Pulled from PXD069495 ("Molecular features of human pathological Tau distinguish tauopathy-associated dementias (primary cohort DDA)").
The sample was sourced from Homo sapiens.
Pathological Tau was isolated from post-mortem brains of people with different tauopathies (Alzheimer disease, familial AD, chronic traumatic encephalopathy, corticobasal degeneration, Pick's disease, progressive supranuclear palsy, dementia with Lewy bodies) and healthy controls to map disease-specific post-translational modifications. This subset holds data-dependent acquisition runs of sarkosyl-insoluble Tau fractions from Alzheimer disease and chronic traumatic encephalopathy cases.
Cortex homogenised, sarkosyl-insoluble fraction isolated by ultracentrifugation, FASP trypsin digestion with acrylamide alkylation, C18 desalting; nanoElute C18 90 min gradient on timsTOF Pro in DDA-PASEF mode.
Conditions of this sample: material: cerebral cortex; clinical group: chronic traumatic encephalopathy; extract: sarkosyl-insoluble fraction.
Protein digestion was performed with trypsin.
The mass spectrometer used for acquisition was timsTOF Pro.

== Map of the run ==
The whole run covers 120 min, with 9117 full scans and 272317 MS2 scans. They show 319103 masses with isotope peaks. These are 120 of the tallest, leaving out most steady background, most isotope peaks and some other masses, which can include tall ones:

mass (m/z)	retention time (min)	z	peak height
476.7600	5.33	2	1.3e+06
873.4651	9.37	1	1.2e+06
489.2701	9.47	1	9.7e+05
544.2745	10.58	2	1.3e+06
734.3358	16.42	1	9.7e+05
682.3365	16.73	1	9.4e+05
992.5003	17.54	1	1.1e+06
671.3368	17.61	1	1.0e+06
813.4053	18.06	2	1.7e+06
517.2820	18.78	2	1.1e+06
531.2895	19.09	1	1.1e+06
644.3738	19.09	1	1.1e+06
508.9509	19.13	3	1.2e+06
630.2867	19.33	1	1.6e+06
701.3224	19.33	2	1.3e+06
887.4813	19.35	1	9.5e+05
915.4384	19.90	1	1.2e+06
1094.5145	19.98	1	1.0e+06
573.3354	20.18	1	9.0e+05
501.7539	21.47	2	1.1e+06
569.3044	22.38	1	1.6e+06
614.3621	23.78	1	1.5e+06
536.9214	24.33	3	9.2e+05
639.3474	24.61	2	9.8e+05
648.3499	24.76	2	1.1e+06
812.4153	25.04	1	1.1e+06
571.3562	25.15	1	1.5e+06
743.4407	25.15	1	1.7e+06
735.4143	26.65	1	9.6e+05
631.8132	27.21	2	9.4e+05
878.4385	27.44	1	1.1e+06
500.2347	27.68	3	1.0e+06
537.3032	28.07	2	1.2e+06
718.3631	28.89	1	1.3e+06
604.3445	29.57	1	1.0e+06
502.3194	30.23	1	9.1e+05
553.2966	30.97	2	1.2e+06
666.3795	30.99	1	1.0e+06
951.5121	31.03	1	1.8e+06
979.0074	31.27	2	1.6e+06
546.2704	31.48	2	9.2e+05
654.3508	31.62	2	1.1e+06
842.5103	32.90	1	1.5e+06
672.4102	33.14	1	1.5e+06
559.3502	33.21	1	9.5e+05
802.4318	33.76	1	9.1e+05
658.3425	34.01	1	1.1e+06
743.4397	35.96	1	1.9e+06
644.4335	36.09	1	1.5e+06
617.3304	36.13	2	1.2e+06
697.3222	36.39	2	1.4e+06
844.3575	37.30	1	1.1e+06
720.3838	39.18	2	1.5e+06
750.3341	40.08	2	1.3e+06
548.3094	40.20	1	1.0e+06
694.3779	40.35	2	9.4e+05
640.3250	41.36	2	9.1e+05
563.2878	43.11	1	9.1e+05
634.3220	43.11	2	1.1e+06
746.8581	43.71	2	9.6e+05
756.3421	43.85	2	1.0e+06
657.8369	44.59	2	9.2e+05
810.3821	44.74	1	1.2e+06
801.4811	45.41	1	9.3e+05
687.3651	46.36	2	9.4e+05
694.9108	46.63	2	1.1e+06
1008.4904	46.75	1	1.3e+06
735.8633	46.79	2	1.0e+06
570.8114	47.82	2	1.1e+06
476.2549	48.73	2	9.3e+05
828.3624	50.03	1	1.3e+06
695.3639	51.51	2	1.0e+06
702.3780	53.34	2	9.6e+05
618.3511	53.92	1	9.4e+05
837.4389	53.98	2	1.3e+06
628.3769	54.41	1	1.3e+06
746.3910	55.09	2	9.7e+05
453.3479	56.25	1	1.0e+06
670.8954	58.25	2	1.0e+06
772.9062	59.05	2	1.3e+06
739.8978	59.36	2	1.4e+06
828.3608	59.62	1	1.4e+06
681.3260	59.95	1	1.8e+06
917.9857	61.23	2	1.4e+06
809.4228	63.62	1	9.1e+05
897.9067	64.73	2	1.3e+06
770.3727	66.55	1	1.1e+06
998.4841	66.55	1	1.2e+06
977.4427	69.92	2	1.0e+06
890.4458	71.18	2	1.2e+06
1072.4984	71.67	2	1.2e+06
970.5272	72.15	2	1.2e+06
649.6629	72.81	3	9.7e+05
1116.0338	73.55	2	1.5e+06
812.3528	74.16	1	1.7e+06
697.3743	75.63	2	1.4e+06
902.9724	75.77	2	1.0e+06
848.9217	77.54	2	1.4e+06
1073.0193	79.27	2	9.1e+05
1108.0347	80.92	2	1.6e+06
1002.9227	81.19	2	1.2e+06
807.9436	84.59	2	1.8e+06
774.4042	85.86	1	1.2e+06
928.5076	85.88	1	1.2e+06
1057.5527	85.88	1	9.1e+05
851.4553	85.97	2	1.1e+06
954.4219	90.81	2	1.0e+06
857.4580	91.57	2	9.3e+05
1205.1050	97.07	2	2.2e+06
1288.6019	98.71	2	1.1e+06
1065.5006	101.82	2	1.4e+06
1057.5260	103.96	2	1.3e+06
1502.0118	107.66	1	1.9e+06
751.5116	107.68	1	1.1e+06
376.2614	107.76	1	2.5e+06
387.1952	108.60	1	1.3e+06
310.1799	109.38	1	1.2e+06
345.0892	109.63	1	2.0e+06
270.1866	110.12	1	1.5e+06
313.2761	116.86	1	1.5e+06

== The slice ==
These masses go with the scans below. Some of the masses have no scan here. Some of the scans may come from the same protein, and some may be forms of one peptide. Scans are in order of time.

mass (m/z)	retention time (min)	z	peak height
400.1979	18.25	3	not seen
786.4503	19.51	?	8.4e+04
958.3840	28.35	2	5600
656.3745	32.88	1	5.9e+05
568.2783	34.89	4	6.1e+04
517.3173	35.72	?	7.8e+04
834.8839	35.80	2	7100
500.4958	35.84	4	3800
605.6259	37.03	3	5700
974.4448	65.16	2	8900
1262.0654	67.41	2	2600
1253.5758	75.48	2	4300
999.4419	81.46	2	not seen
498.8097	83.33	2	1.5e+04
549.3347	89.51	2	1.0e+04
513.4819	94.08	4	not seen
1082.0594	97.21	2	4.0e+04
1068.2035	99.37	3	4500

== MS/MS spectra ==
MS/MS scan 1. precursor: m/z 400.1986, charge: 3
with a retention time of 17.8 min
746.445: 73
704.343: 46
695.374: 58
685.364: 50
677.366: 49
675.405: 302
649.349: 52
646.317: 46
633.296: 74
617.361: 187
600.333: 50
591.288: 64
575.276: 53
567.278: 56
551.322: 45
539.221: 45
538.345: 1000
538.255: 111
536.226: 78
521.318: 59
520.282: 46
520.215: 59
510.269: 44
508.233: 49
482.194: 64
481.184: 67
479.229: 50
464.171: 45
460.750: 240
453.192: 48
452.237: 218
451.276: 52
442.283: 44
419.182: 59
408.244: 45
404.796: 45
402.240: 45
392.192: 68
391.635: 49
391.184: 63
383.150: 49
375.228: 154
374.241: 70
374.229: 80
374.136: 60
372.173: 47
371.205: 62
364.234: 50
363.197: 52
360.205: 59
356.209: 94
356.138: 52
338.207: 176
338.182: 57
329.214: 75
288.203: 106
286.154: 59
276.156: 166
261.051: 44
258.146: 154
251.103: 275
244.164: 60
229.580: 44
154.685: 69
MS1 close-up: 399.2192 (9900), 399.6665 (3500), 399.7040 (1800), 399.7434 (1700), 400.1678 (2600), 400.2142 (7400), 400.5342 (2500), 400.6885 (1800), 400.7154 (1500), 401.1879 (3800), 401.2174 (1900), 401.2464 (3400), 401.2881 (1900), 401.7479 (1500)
Peak labels:
| m/z | ion |
|---|---|
| 251.10 | a2 |
| 288.20 | y2 |
| 338.21 | y5++ |
| 364.23 | int(HLI) |
| 383.15 | int(C(+71.04)AH) |
| 452.24 | y7-NH3++ |
| 460.75 | y7++ |
| 521.32 | y4-NH3 |
| 538.35 | y4 |
| 675.41 | y5 |
| 746.45 | y6 |
Candidates, best first:
1. DYC(+71.04)AHHLIR (0.99)
Protein: NADH dehydrogenase [ubiquinone] 1 beta subcomplex subunit 7 (NDUFB7, P17568)

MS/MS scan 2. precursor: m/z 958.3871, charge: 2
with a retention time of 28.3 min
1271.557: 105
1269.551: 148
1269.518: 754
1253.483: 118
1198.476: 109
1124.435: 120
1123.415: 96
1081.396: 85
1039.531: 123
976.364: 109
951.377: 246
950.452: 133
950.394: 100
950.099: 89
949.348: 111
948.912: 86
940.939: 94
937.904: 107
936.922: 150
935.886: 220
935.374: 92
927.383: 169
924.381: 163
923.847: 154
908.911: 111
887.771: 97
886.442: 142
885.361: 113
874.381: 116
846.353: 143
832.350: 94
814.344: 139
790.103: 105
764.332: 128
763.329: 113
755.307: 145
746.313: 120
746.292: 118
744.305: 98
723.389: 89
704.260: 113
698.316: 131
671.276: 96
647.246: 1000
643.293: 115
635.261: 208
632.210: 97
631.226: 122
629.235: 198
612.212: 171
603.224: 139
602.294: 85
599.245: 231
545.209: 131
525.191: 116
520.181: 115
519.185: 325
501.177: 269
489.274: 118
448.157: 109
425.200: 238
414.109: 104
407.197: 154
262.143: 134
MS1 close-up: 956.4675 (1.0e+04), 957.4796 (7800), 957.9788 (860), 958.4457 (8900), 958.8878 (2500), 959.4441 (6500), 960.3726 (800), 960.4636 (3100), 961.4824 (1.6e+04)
Peak labels:
| m/z | ion |
|---|---|
| 262.14 | y2 |
| 407.20 | y3-H2O |
| 425.20 | y3 |
| 501.18 | b4-H2O |
| 519.19 | b4 |
| 599.25 | y4 |
| 629.24 | b5-H2O |
| 635.26 | y10++ |
| 647.25 | b5 |
| 671.28 | int(PGC(+71.04)ENV) |
| 698.32 | y5 |
| 744.31 | b6 |
| 763.33 | y12++ |
| 924.38 | y7-NH3 |
| 1269.52 | y10 |
Candidates, best first:
1. C(+71.04)N(+0.98)TQQPGC(+71.04)ENVC(+71.04)YDK (0.80)
2. C(+71.04)NTQ(+0.98)QPGC(+71.04)ENVC(+71.04)YDK (0.20)
The peaks do not settle the modification site.
Protein: Gap junction alpha-1 protein (GJA1, P17302)

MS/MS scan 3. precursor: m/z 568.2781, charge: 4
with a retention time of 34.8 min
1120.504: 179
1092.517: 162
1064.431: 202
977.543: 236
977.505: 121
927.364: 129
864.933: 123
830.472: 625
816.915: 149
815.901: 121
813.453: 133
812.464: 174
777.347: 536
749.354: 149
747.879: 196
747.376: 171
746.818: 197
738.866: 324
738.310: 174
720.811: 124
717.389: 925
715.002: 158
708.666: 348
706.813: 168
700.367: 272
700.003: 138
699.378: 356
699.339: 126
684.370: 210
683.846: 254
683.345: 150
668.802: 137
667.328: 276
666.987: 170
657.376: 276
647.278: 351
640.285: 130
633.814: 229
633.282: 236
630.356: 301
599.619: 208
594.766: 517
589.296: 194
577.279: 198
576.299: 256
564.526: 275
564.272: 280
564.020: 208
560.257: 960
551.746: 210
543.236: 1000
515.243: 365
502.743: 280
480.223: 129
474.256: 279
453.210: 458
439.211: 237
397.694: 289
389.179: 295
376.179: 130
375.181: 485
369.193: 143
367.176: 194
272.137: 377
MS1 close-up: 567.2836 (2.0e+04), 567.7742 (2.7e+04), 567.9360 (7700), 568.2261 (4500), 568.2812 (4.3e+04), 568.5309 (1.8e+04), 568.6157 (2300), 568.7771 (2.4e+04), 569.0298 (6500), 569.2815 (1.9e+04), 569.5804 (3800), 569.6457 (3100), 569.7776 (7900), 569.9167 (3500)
Peak labels:
| m/z | ion |
|---|---|
| 272.14 | b2 |
| 369.19 | b3 |
| 389.18 | b6++ |
| 453.21 | b7++ |
| 474.26 | y4 |
| 480.22 | int(HQVD) |
| 502.74 | b8++ |
| 515.24 | a4 |
| 543.24 | b4 |
| 551.75 | b9-NH3++ |
| 560.26 | b9++ |
| 564.02 | parent-NH3++++ |
| 564.27 | parent-NH3++++ isotope |
| 564.53 | parent-NH3++++ 2nd isotope |
| 576.30 | y9++ |
| 599.62 | b14+++ |
| 630.36 | y5 |
| 633.81 | y10++ |
| 640.29 | b5 |
| 647.28 | b10++ |
| 666.99 | y16+++ |
| 667.33 | y16+++ isotope |
| 683.35 | y11++ |
| 699.38 | y6-H2O |
| 700.37 | y6-NH3 |
| 708.67 | b17+++ |
| 717.39 | y6 |
| 720.81 | b11++ |
| 738.87 | y12-NH3++ |
| 747.38 | y12++ |
| 747.88 | y12++ isotope |
| 749.35 | a6 |
| 777.35 | b6 |
| 812.46 | y7-H2O |
| 813.45 | y7-NH3 |
| 815.90 | y13++ |
| 830.47 | y7 |
| 977.54 | y8 |
Candidates, best first:
1. RDPC(+71.04)PHQVDC(+71.04)FLSRPTEK (0.99)
Protein: Gap junction alpha-1 protein (GJA1, P17302)

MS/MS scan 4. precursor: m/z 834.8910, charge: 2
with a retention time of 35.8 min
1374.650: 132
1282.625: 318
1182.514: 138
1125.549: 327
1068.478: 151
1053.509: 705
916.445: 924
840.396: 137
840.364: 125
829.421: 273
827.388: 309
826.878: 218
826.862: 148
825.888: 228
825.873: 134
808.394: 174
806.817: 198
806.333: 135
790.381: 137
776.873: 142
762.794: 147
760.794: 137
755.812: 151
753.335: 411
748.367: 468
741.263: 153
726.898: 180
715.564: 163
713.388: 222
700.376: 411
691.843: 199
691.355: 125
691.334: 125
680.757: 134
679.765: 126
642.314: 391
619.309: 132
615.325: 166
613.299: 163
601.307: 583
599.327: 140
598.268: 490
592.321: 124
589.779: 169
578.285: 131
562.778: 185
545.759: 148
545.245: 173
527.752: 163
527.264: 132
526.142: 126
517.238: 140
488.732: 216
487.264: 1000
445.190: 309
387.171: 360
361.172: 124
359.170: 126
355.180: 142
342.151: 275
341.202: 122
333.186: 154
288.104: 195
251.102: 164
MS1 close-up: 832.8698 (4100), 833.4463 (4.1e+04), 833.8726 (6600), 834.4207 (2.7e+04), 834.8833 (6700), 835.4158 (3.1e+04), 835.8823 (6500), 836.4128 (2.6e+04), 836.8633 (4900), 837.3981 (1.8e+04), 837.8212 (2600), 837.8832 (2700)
Peak labels:
| m/z | ion |
|---|---|
| 288.10 | b2 |
| 359.17 | a3 |
| 387.17 | b3 |
| 487.26 | y4 |
| 527.26 | y9++ |
| 545.25 | b5 |
| 562.78 | y10++ |
| 598.27 | b6-H2O |
| 601.31 | y5 |
| 613.30 | y11++ |
| 691.36 | y13++ |
| 700.38 | y6 |
| 748.37 | y14++ |
| 753.34 | b7 |
| 825.89 | parent-H2O++ |
| 829.42 | y7 |
| 840.36 | b8 |
| 916.45 | y8 |
| 1053.51 | y9 |
| 1068.48 | b10 |
| 1182.51 | b11 |
| 1282.63 | y12 |
Candidates, best first:
1. (+42.01)-MNVGTAHSEVNPNTR (0.99)
Protein: ORM1-like protein 3 (ORMDL3, Q8N138)

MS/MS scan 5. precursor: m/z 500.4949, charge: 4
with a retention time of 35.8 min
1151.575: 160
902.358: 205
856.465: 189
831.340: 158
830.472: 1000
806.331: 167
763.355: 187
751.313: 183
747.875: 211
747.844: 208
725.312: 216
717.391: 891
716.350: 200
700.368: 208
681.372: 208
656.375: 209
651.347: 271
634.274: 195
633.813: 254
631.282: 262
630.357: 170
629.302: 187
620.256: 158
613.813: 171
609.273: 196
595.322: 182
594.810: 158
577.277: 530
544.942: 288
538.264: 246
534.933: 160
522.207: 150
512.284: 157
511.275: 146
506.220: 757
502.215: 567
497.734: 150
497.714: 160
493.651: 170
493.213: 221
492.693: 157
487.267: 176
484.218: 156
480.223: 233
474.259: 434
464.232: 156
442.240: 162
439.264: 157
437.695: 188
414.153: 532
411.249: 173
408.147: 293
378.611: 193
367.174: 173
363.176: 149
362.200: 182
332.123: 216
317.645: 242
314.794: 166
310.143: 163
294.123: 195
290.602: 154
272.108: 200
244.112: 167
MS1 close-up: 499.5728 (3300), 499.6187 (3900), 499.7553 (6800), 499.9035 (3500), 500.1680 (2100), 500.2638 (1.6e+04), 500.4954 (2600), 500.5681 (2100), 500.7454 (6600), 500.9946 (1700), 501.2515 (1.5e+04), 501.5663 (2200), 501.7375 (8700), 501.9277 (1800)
Relative to scan 3, the neutral mass is about 271.13 Da lighter. Recurring here: scan 3's y4, y5, y6, y7 and y10++. Moved by the same mass, divided by the ion's charge: that scan's b4 to 272.11 (b2 here), b6 to 506.22 (b4 here), b7++ to 317.65 (b5++ here), b8++ to 367.17 (b6++ here).
Peak labels:
| m/z | ion |
|---|---|
| 244.11 | a2 |
| 272.11 | b2 |
| 317.65 | b5++ |
| 363.18 | int(PHQ) |
| 367.17 | b6++ |
| 442.24 | int(SRPT) |
| 474.26 | y4 |
| 480.22 | int(HQVD) |
| 506.22 | b4 |
| 577.28 | int(PHQVD) |
| 630.36 | y5 |
| 633.81 | y10++ |
| 634.27 | b5 |
| 700.37 | y6-NH3 |
| 717.39 | y6 |
| 763.36 | b12++ |
| 830.47 | y7 |
| 831.34 | b7-NH3 |
| 1151.58 | y9 |
Candidates, best first:
1. PC(+71.04)PHQVDC(+71.04)FLSRPTEK (0.99)
Protein: Gap junction alpha-1 protein (GJA1, P17302)

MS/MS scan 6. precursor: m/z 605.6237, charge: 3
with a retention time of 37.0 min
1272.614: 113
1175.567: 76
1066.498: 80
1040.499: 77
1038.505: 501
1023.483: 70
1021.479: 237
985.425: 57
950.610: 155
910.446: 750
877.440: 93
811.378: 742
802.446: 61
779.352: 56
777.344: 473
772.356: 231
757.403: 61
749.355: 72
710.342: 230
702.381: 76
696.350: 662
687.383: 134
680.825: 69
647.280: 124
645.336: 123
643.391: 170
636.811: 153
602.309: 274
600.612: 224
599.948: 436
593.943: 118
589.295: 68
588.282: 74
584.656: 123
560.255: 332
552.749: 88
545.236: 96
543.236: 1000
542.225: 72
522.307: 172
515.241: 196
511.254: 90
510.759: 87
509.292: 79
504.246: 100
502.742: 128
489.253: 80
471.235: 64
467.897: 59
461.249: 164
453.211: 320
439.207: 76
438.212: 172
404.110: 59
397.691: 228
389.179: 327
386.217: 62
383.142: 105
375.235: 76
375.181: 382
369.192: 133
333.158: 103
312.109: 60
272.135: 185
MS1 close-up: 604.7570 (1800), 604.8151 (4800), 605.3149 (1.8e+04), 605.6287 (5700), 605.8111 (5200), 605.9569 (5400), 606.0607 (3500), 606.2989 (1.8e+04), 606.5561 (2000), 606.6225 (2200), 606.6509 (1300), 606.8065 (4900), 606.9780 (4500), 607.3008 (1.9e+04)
Compared with scan 3, this peptide measures about 455.23 Da lighter. The peaks in common include that scan's b3, b4, b6, b6++, b7++, b8++, b9++ and b10++. Shifted by that mass, divided by the ion's charge: that scan's y7 to 375.24 (y3 here), y8 to 522.31 (y4 here), y13++ to 588.28 (y9++ here).
Peak labels:
| m/z | ion |
|---|---|
| 272.14 | b2 |
| 369.19 | b3 |
| 375.24 | y3 |
| 389.18 | b6++ |
| 453.21 | b7++ |
| 502.74 | b8++ |
| 510.76 | y8-H2O++ |
| 515.24 | a4 |
| 522.31 | y4 |
| 543.24 | b4 |
| 560.26 | b9++ |
| 588.28 | y9++ |
| 599.95 | parent-NH3+++ |
| 636.81 | y10++ |
| 647.28 | b10++ |
| 696.35 | y5 |
| 749.36 | a6 |
| 772.36 | y12++ |
| 777.34 | b6 |
| 811.38 | y6 |
| 910.45 | y7 |
| 1021.48 | y8-NH3 |
| 1038.51 | y8 |
| 1175.57 | y9 |
| 1272.61 | y10 |
Candidates, best first:
1. RDPC(+71.04)PHQVDC(+71.04)FLSR (0.99)
Protein: Gap junction alpha-1 protein (GJA1, P17302)

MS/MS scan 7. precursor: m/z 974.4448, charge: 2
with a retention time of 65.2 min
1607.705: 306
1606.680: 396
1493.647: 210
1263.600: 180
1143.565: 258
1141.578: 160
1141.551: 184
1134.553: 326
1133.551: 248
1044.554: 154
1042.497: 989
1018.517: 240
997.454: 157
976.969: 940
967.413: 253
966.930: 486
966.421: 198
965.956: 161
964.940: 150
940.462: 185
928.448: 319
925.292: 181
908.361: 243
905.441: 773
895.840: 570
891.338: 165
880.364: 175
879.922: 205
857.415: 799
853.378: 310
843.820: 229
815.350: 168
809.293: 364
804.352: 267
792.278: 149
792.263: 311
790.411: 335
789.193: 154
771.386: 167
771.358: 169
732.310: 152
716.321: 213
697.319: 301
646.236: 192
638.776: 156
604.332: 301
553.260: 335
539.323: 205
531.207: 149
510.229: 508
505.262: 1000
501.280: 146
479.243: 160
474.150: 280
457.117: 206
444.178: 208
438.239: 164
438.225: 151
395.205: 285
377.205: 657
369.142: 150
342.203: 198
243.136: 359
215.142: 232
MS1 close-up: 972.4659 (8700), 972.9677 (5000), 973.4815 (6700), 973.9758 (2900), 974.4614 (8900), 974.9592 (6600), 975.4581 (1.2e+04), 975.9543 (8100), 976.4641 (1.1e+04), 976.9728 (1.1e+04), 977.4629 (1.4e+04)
Peak labels:
| m/z | ion |
|---|---|
| 215.14 | a2 |
| 243.14 | b2 |
| 342.20 | b3 |
| 377.21 | y3 |
| 438.24 | b4-H2O |
| 474.15 | int(NDDE) |
| 505.26 | y4 |
| 553.26 | b5-H2O |
| 604.33 | y5 |
| 790.41 | y6 |
| 815.35 | b7 |
| 853.38 | y14++ |
| 905.44 | y7 |
| 1018.52 | y8 |
| 1133.55 | y9 |
| 1134.55 | y9 isotope |
| 1606.68 | y13 |
Candidates, best first:
1. ELVNDDEDIDWVQTEK (0.99)
Protein: Protein kinase C iota type (PRKCI, P41743)

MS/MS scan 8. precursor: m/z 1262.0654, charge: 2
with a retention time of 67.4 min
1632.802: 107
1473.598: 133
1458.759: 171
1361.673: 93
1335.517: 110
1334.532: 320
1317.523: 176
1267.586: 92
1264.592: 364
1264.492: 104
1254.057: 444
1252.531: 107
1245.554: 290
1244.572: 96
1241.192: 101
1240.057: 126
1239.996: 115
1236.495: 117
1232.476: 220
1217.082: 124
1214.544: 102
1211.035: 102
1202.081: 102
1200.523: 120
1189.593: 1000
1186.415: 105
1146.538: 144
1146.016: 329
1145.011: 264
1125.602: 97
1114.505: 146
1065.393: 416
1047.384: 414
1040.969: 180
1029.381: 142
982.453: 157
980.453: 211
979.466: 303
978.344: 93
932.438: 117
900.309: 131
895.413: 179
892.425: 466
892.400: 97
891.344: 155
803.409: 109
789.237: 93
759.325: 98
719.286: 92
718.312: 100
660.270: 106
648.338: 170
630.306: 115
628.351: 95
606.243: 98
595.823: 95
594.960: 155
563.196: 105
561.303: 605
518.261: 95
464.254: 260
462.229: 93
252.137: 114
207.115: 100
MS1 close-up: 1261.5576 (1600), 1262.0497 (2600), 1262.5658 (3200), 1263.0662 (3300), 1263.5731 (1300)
Peak labels:
| m/z | ion |
|---|---|
| 207.12 | a2 |
| 252.14 | int(PPG) |
| 464.25 | y4 |
| 561.30 | y5 |
| 648.34 | y6 |
| 660.27 | b5 |
| 891.34 | b7 |
| 892.43 | y8 |
| 895.41 | y17-NH3++ |
| 932.44 | y18++ |
| 979.47 | y9 |
| 1047.38 | b9-H2O |
| 1065.39 | b9 |
| 1125.60 | y11-CH4SO |
| 1145.01 | y21++ |
| 1189.59 | y11 |
| 1317.52 | b12-NH3 |
| 1334.53 | b12 |
| 1361.67 | y13 |
| 1458.76 | y14 |
| 1632.80 | y16 |
Candidates, best first:
1. YAYFN(+0.98)GC(+71.04)SSPTAPLSPM(+15.99)SPPGYK (0.85)
2. YAYFN(+0.98)GC(+71.04)SSPTAPLSP(+15.99)MSPPGYK (0.10)
The peaks do not settle the modification site.
Protein: Gap junction alpha-1 protein (GJA1, P17302)

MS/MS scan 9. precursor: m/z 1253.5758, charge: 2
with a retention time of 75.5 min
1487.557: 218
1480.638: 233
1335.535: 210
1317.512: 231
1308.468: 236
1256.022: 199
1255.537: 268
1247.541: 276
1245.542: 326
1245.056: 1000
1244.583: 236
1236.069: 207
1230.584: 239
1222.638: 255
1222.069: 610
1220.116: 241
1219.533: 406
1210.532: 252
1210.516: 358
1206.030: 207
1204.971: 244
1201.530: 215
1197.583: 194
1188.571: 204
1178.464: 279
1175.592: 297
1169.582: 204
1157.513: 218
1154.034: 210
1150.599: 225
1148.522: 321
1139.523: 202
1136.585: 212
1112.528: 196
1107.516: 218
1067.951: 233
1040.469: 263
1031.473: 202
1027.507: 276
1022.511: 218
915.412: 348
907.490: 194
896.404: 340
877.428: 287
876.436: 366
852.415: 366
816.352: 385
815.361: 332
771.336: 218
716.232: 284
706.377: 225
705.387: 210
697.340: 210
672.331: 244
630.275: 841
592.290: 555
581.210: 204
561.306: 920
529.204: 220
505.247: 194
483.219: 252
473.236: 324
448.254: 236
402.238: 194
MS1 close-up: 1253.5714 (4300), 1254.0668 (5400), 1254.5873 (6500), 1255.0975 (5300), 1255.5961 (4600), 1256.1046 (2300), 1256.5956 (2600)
Peak labels:
| m/z | ion |
|---|---|
| 561.31 | y5 |
| 876.44 | y8 |
| 1244.58 | parent-H2O++ |
| 1245.06 | parent-NH3++ |
Candidates, best first:
1. YAYFNGC(+71.04)SSPTAPLSPMSPPGYK (0.60)
2. something unlisted (0.40)
Protein: Gap junction alpha-1 protein (GJA1, P17302), if the peptide is right

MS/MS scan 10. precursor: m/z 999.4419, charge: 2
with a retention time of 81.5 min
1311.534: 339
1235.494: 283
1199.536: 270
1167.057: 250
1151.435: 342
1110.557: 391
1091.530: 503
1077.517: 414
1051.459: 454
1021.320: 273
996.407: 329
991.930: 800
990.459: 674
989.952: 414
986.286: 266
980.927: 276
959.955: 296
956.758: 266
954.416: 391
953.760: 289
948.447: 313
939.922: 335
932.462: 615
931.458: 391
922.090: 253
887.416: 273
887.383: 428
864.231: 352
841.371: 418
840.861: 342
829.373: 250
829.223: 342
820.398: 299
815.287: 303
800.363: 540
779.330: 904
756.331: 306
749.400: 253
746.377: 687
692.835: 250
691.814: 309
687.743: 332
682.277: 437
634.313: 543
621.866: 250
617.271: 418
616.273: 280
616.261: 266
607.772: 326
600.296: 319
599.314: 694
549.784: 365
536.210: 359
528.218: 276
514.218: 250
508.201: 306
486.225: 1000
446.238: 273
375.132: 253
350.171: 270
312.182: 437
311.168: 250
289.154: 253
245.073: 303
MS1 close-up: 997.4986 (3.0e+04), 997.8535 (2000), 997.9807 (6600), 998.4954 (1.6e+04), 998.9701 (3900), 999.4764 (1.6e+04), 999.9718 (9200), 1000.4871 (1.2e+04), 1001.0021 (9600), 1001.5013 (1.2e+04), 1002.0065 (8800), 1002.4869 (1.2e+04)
Peak labels:
| m/z | ion |
|---|---|
| 312.18 | y2 |
| 486.23 | y3 |
| 599.31 | y4 |
| 616.26 | b5 |
| 691.81 | y10++ |
| 746.38 | y5 |
| 756.33 | y11++ |
| 779.33 | b6 |
| 887.38 | y13++ |
| 1151.44 | b9 |
| 1235.49 | b10-NH3 |
Candidates, best first:
1. (-17.03)-QIFDEYENETFLC(+71.04)HR (0.99)
Protein: MOB-like protein phocein (MOB4, Q9Y3A3)

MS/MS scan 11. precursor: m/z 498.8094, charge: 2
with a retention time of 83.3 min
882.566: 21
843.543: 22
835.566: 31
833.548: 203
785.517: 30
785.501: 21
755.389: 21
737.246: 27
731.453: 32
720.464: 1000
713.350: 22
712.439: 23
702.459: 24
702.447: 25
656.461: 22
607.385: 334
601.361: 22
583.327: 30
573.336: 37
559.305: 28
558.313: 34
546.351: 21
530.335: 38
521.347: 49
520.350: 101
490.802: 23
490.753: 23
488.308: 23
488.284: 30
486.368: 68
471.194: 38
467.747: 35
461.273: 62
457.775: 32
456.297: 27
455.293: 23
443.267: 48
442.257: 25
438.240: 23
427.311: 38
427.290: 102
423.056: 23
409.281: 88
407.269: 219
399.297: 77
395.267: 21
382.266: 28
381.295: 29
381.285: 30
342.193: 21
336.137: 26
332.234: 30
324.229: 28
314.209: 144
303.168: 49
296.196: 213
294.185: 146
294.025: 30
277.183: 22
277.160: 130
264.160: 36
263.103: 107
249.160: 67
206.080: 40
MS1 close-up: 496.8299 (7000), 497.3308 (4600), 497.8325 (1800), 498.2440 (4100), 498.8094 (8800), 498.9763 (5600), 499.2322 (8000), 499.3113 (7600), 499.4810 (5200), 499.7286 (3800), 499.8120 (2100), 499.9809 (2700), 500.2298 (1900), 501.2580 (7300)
Peak labels:
| m/z | ion |
|---|---|
| 249.16 | a2 |
| 294.19 | y2 |
| 296.20 | int(IIS-H2O) |
| 314.21 | int(IIS) |
| 407.27 | y3 |
| 427.29 | int(IISI) |
| 520.35 | y4 |
| 607.39 | y5 |
| 702.46 | y6-H2O |
| 720.46 | y6 |
| 833.55 | y7 |
Candidates, best first:
1. YIISILFK (0.99)
Protein: Gap junction alpha-1 protein (GJA1, P17302) (or a close relative)

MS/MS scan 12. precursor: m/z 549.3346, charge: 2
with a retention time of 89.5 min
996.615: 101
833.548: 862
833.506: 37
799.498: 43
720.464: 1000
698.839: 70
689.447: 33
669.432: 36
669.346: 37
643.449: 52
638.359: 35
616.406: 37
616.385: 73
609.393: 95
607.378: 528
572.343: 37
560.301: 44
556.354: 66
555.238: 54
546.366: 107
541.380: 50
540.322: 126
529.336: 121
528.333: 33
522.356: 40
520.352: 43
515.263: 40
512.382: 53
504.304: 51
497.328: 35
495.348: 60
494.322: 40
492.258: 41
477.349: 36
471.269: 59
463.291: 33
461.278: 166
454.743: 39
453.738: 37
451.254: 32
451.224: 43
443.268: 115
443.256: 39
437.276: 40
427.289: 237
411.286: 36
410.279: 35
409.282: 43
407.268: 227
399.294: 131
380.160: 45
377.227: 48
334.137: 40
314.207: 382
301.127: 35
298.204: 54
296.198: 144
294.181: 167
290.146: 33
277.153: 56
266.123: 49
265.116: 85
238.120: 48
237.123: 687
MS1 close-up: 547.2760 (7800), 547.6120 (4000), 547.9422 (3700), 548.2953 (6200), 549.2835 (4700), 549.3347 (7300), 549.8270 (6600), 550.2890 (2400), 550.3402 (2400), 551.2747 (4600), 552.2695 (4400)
Relative to scan 11, this peptide measures about 101.05 Da heavier. The peaks in common include that scan's y2, y3, y4, y5, y6 and y7.
Peak labels:
| m/z | ion |
|---|---|
| 237.12 | a2 |
| 265.12 | b2 |
| 277.15 | y2-NH3 |
| 294.18 | y2 |
| 296.20 | int(IIS-H2O) |
| 314.21 | int(IIS) |
| 407.27 | y3 |
| 427.29 | int(IISI) |
| 461.28 | int(SILF) |
| 520.35 | y4 |
| 540.32 | parent-H2O++ |
| 560.30 | b5-H2O |
| 607.38 | y5 |
| 720.46 | y6 |
| 833.55 | y7 |
| 996.62 | y8 |
Candidates, best first:
1. TYIISILFK (0.98)
Protein: Gap junction alpha-1 protein (GJA1, P17302) (or a close relative)

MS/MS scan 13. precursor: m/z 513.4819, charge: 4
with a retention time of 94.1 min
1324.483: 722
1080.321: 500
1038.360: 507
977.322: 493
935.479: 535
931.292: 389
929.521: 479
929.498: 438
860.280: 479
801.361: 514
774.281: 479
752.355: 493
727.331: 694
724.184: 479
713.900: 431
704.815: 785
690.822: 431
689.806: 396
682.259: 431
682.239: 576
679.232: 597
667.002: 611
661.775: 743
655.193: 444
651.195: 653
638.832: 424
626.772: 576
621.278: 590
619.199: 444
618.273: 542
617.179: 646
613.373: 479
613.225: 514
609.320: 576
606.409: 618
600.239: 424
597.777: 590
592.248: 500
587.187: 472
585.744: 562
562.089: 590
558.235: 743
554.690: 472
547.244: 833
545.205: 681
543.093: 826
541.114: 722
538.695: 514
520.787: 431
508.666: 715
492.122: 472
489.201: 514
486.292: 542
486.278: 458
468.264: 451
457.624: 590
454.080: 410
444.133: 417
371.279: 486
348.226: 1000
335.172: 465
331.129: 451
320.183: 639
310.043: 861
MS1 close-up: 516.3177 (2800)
Peak labels: nothing assigned
Candidates, best first: unassigned

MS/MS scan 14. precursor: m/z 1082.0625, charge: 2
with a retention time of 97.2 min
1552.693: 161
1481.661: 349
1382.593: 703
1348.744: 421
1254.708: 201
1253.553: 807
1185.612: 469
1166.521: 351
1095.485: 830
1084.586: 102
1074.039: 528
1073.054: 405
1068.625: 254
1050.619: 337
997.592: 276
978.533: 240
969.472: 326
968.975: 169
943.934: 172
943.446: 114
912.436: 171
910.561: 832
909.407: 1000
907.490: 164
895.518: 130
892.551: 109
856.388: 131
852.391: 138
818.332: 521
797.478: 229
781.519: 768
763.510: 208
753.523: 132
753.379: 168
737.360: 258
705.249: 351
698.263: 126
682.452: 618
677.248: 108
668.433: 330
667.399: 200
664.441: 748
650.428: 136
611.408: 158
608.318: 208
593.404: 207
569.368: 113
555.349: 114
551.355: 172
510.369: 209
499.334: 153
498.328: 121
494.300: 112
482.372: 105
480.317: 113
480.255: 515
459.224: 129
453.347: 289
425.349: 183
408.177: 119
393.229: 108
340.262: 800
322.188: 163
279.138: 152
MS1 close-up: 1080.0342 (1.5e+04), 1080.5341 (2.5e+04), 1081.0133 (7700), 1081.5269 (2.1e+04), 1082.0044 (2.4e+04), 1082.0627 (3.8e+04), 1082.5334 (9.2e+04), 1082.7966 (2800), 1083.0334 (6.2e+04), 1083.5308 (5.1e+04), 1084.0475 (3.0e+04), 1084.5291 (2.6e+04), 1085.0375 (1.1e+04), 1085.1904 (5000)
Peak labels:
| m/z | ion |
|---|---|
| 322.19 | y2 |
| 340.26 | b3 |
| 393.23 | y3 |
| 425.35 | a4 |
| 453.35 | b4 |
| 480.26 | y4 |
| 482.37 | a5 |
| 510.37 | b5 |
| 593.40 | b6-H2O |
| 608.32 | y5 |
| 611.41 | b6 |
| 664.44 | b7-H2O |
| 682.45 | b7 |
| 737.36 | y6 |
| 753.52 | a8 |
| 763.51 | b8-H2O |
| 781.52 | b8 |
| 852.39 | y7 |
| 892.55 | b9-H2O |
| 909.41 | y8 |
| 910.56 | b9 |
| 912.44 | y17++ |
| 968.98 | y18++ |
| 969.47 | y18++ isotope |
| 997.59 | b10 |
| 1050.62 | b11-H2O |
| 1068.63 | b11 |
| 1073.05 | parent-H2O++ |
| 1095.49 | y9 |
| 1166.52 | y10 |
| 1253.55 | y11 |
| 1254.71 | b12 |
| 1382.59 | y12 |
| 1481.66 | y13 |
| 1552.69 | y14 |
Candidates, best first:
1. ILLLGTAVESAWGDEQSAFR (0.99)
Protein: Gap junction alpha-1 protein (GJA1, P17302)

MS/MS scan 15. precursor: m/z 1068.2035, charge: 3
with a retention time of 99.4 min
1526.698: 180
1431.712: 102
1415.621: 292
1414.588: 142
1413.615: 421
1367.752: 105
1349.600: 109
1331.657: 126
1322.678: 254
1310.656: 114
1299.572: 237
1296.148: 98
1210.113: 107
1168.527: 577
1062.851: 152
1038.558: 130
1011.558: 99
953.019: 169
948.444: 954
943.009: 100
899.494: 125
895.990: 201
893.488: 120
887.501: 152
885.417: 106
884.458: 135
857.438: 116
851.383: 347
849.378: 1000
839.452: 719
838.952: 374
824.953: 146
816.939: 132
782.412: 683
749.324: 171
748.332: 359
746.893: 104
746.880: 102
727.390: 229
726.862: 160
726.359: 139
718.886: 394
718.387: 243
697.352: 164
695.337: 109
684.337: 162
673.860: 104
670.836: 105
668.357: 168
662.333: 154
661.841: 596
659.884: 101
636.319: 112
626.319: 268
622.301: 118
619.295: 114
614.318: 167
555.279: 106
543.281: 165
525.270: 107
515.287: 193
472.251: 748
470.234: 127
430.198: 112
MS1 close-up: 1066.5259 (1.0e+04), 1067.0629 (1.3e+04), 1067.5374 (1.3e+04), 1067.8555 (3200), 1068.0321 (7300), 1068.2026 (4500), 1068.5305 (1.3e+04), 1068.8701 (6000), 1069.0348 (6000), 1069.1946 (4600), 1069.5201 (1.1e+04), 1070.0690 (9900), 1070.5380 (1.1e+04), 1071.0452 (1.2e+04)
Peak labels:
| m/z | ion |
|---|---|
| 472.25 | y4 |
| 515.29 | a6 |
| 525.27 | b6-H2O |
| 543.28 | b6 |
| 614.32 | b7 |
| 619.30 | y5 |
| 626.32 | b13++ |
| 661.84 | b14++ |
| 697.35 | b8-H2O |
| 718.39 | b15++ |
| 718.89 | b15++ isotope |
| 748.33 | y6 |
| 782.41 | b16++ |
| 838.95 | b17++ |
| 839.45 | b17++ isotope |
| 849.38 | y7 |
| 899.49 | b10 |
| 948.44 | y8 |
| 1168.53 | y10 |
| 1299.57 | y11 |
| 1322.68 | b14 |
| 1413.62 | y13 |
| 1526.70 | y14 |
Candidates, best first:
1. LAASEAATAISHQAIQILGGMGYVTEM(+15.99)PAER (0.99)
Protein: Short-chain specific acyl-CoA dehydrogenase, mitochondrial (ACADS, P16219)

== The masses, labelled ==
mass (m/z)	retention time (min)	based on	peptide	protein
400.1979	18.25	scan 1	DYC(+71.04)AHHLIR	NDUFB7
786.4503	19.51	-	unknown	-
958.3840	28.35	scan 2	C(+71.04)N(+0.98)TQQPGC(+71.04)ENVC(+71.04)YDK (site uncertain)	GJA1
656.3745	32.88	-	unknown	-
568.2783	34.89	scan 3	RDPC(+71.04)PHQVDC(+71.04)FLSRPTEK	GJA1
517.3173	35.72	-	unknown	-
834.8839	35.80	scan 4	(+42.01)-MNVGTAHSEVNPNTR	ORMDL3
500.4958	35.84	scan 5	PC(+71.04)PHQVDC(+71.04)FLSRPTEK	GJA1
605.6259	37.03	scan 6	RDPC(+71.04)PHQVDC(+71.04)FLSR	GJA1
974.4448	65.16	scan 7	ELVNDDEDIDWVQTEK	PRKCI
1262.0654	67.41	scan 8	YAYFN(+0.98)GC(+71.04)SSPTAPLSPM(+15.99)SPPGYK (site uncertain)	GJA1
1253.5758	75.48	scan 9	YAYFNGC(+71.04)SSPTAPLSPMSPPGYK (uncertain)	GJA1, if the peptide is right
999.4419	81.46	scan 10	(-17.03)-QIFDEYENETFLC(+71.04)HR	MOB4
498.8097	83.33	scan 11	YIISILFK	GJA1 (or a close relative)
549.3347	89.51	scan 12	TYIISILFK	GJA1 (or a close relative)
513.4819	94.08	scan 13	unknown	-
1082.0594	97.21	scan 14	ILLLGTAVESAWGDEQSAFR	GJA1
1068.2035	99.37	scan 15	LAASEAATAISHQAIQILGGMGYVTEM(+15.99)PAER	ACADS

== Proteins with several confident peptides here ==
- Scans 2, 3, 5, 6, 8, 11, 12 and 14: 8 peptides of Gap junction alpha-1 protein (GJA1, P17302). These scans cover residues 34-68, 154-162, 189-206 and 265-287 of its 382 residues. 2 of the peptides could also come from a close relative. Scan 9 may belong here too.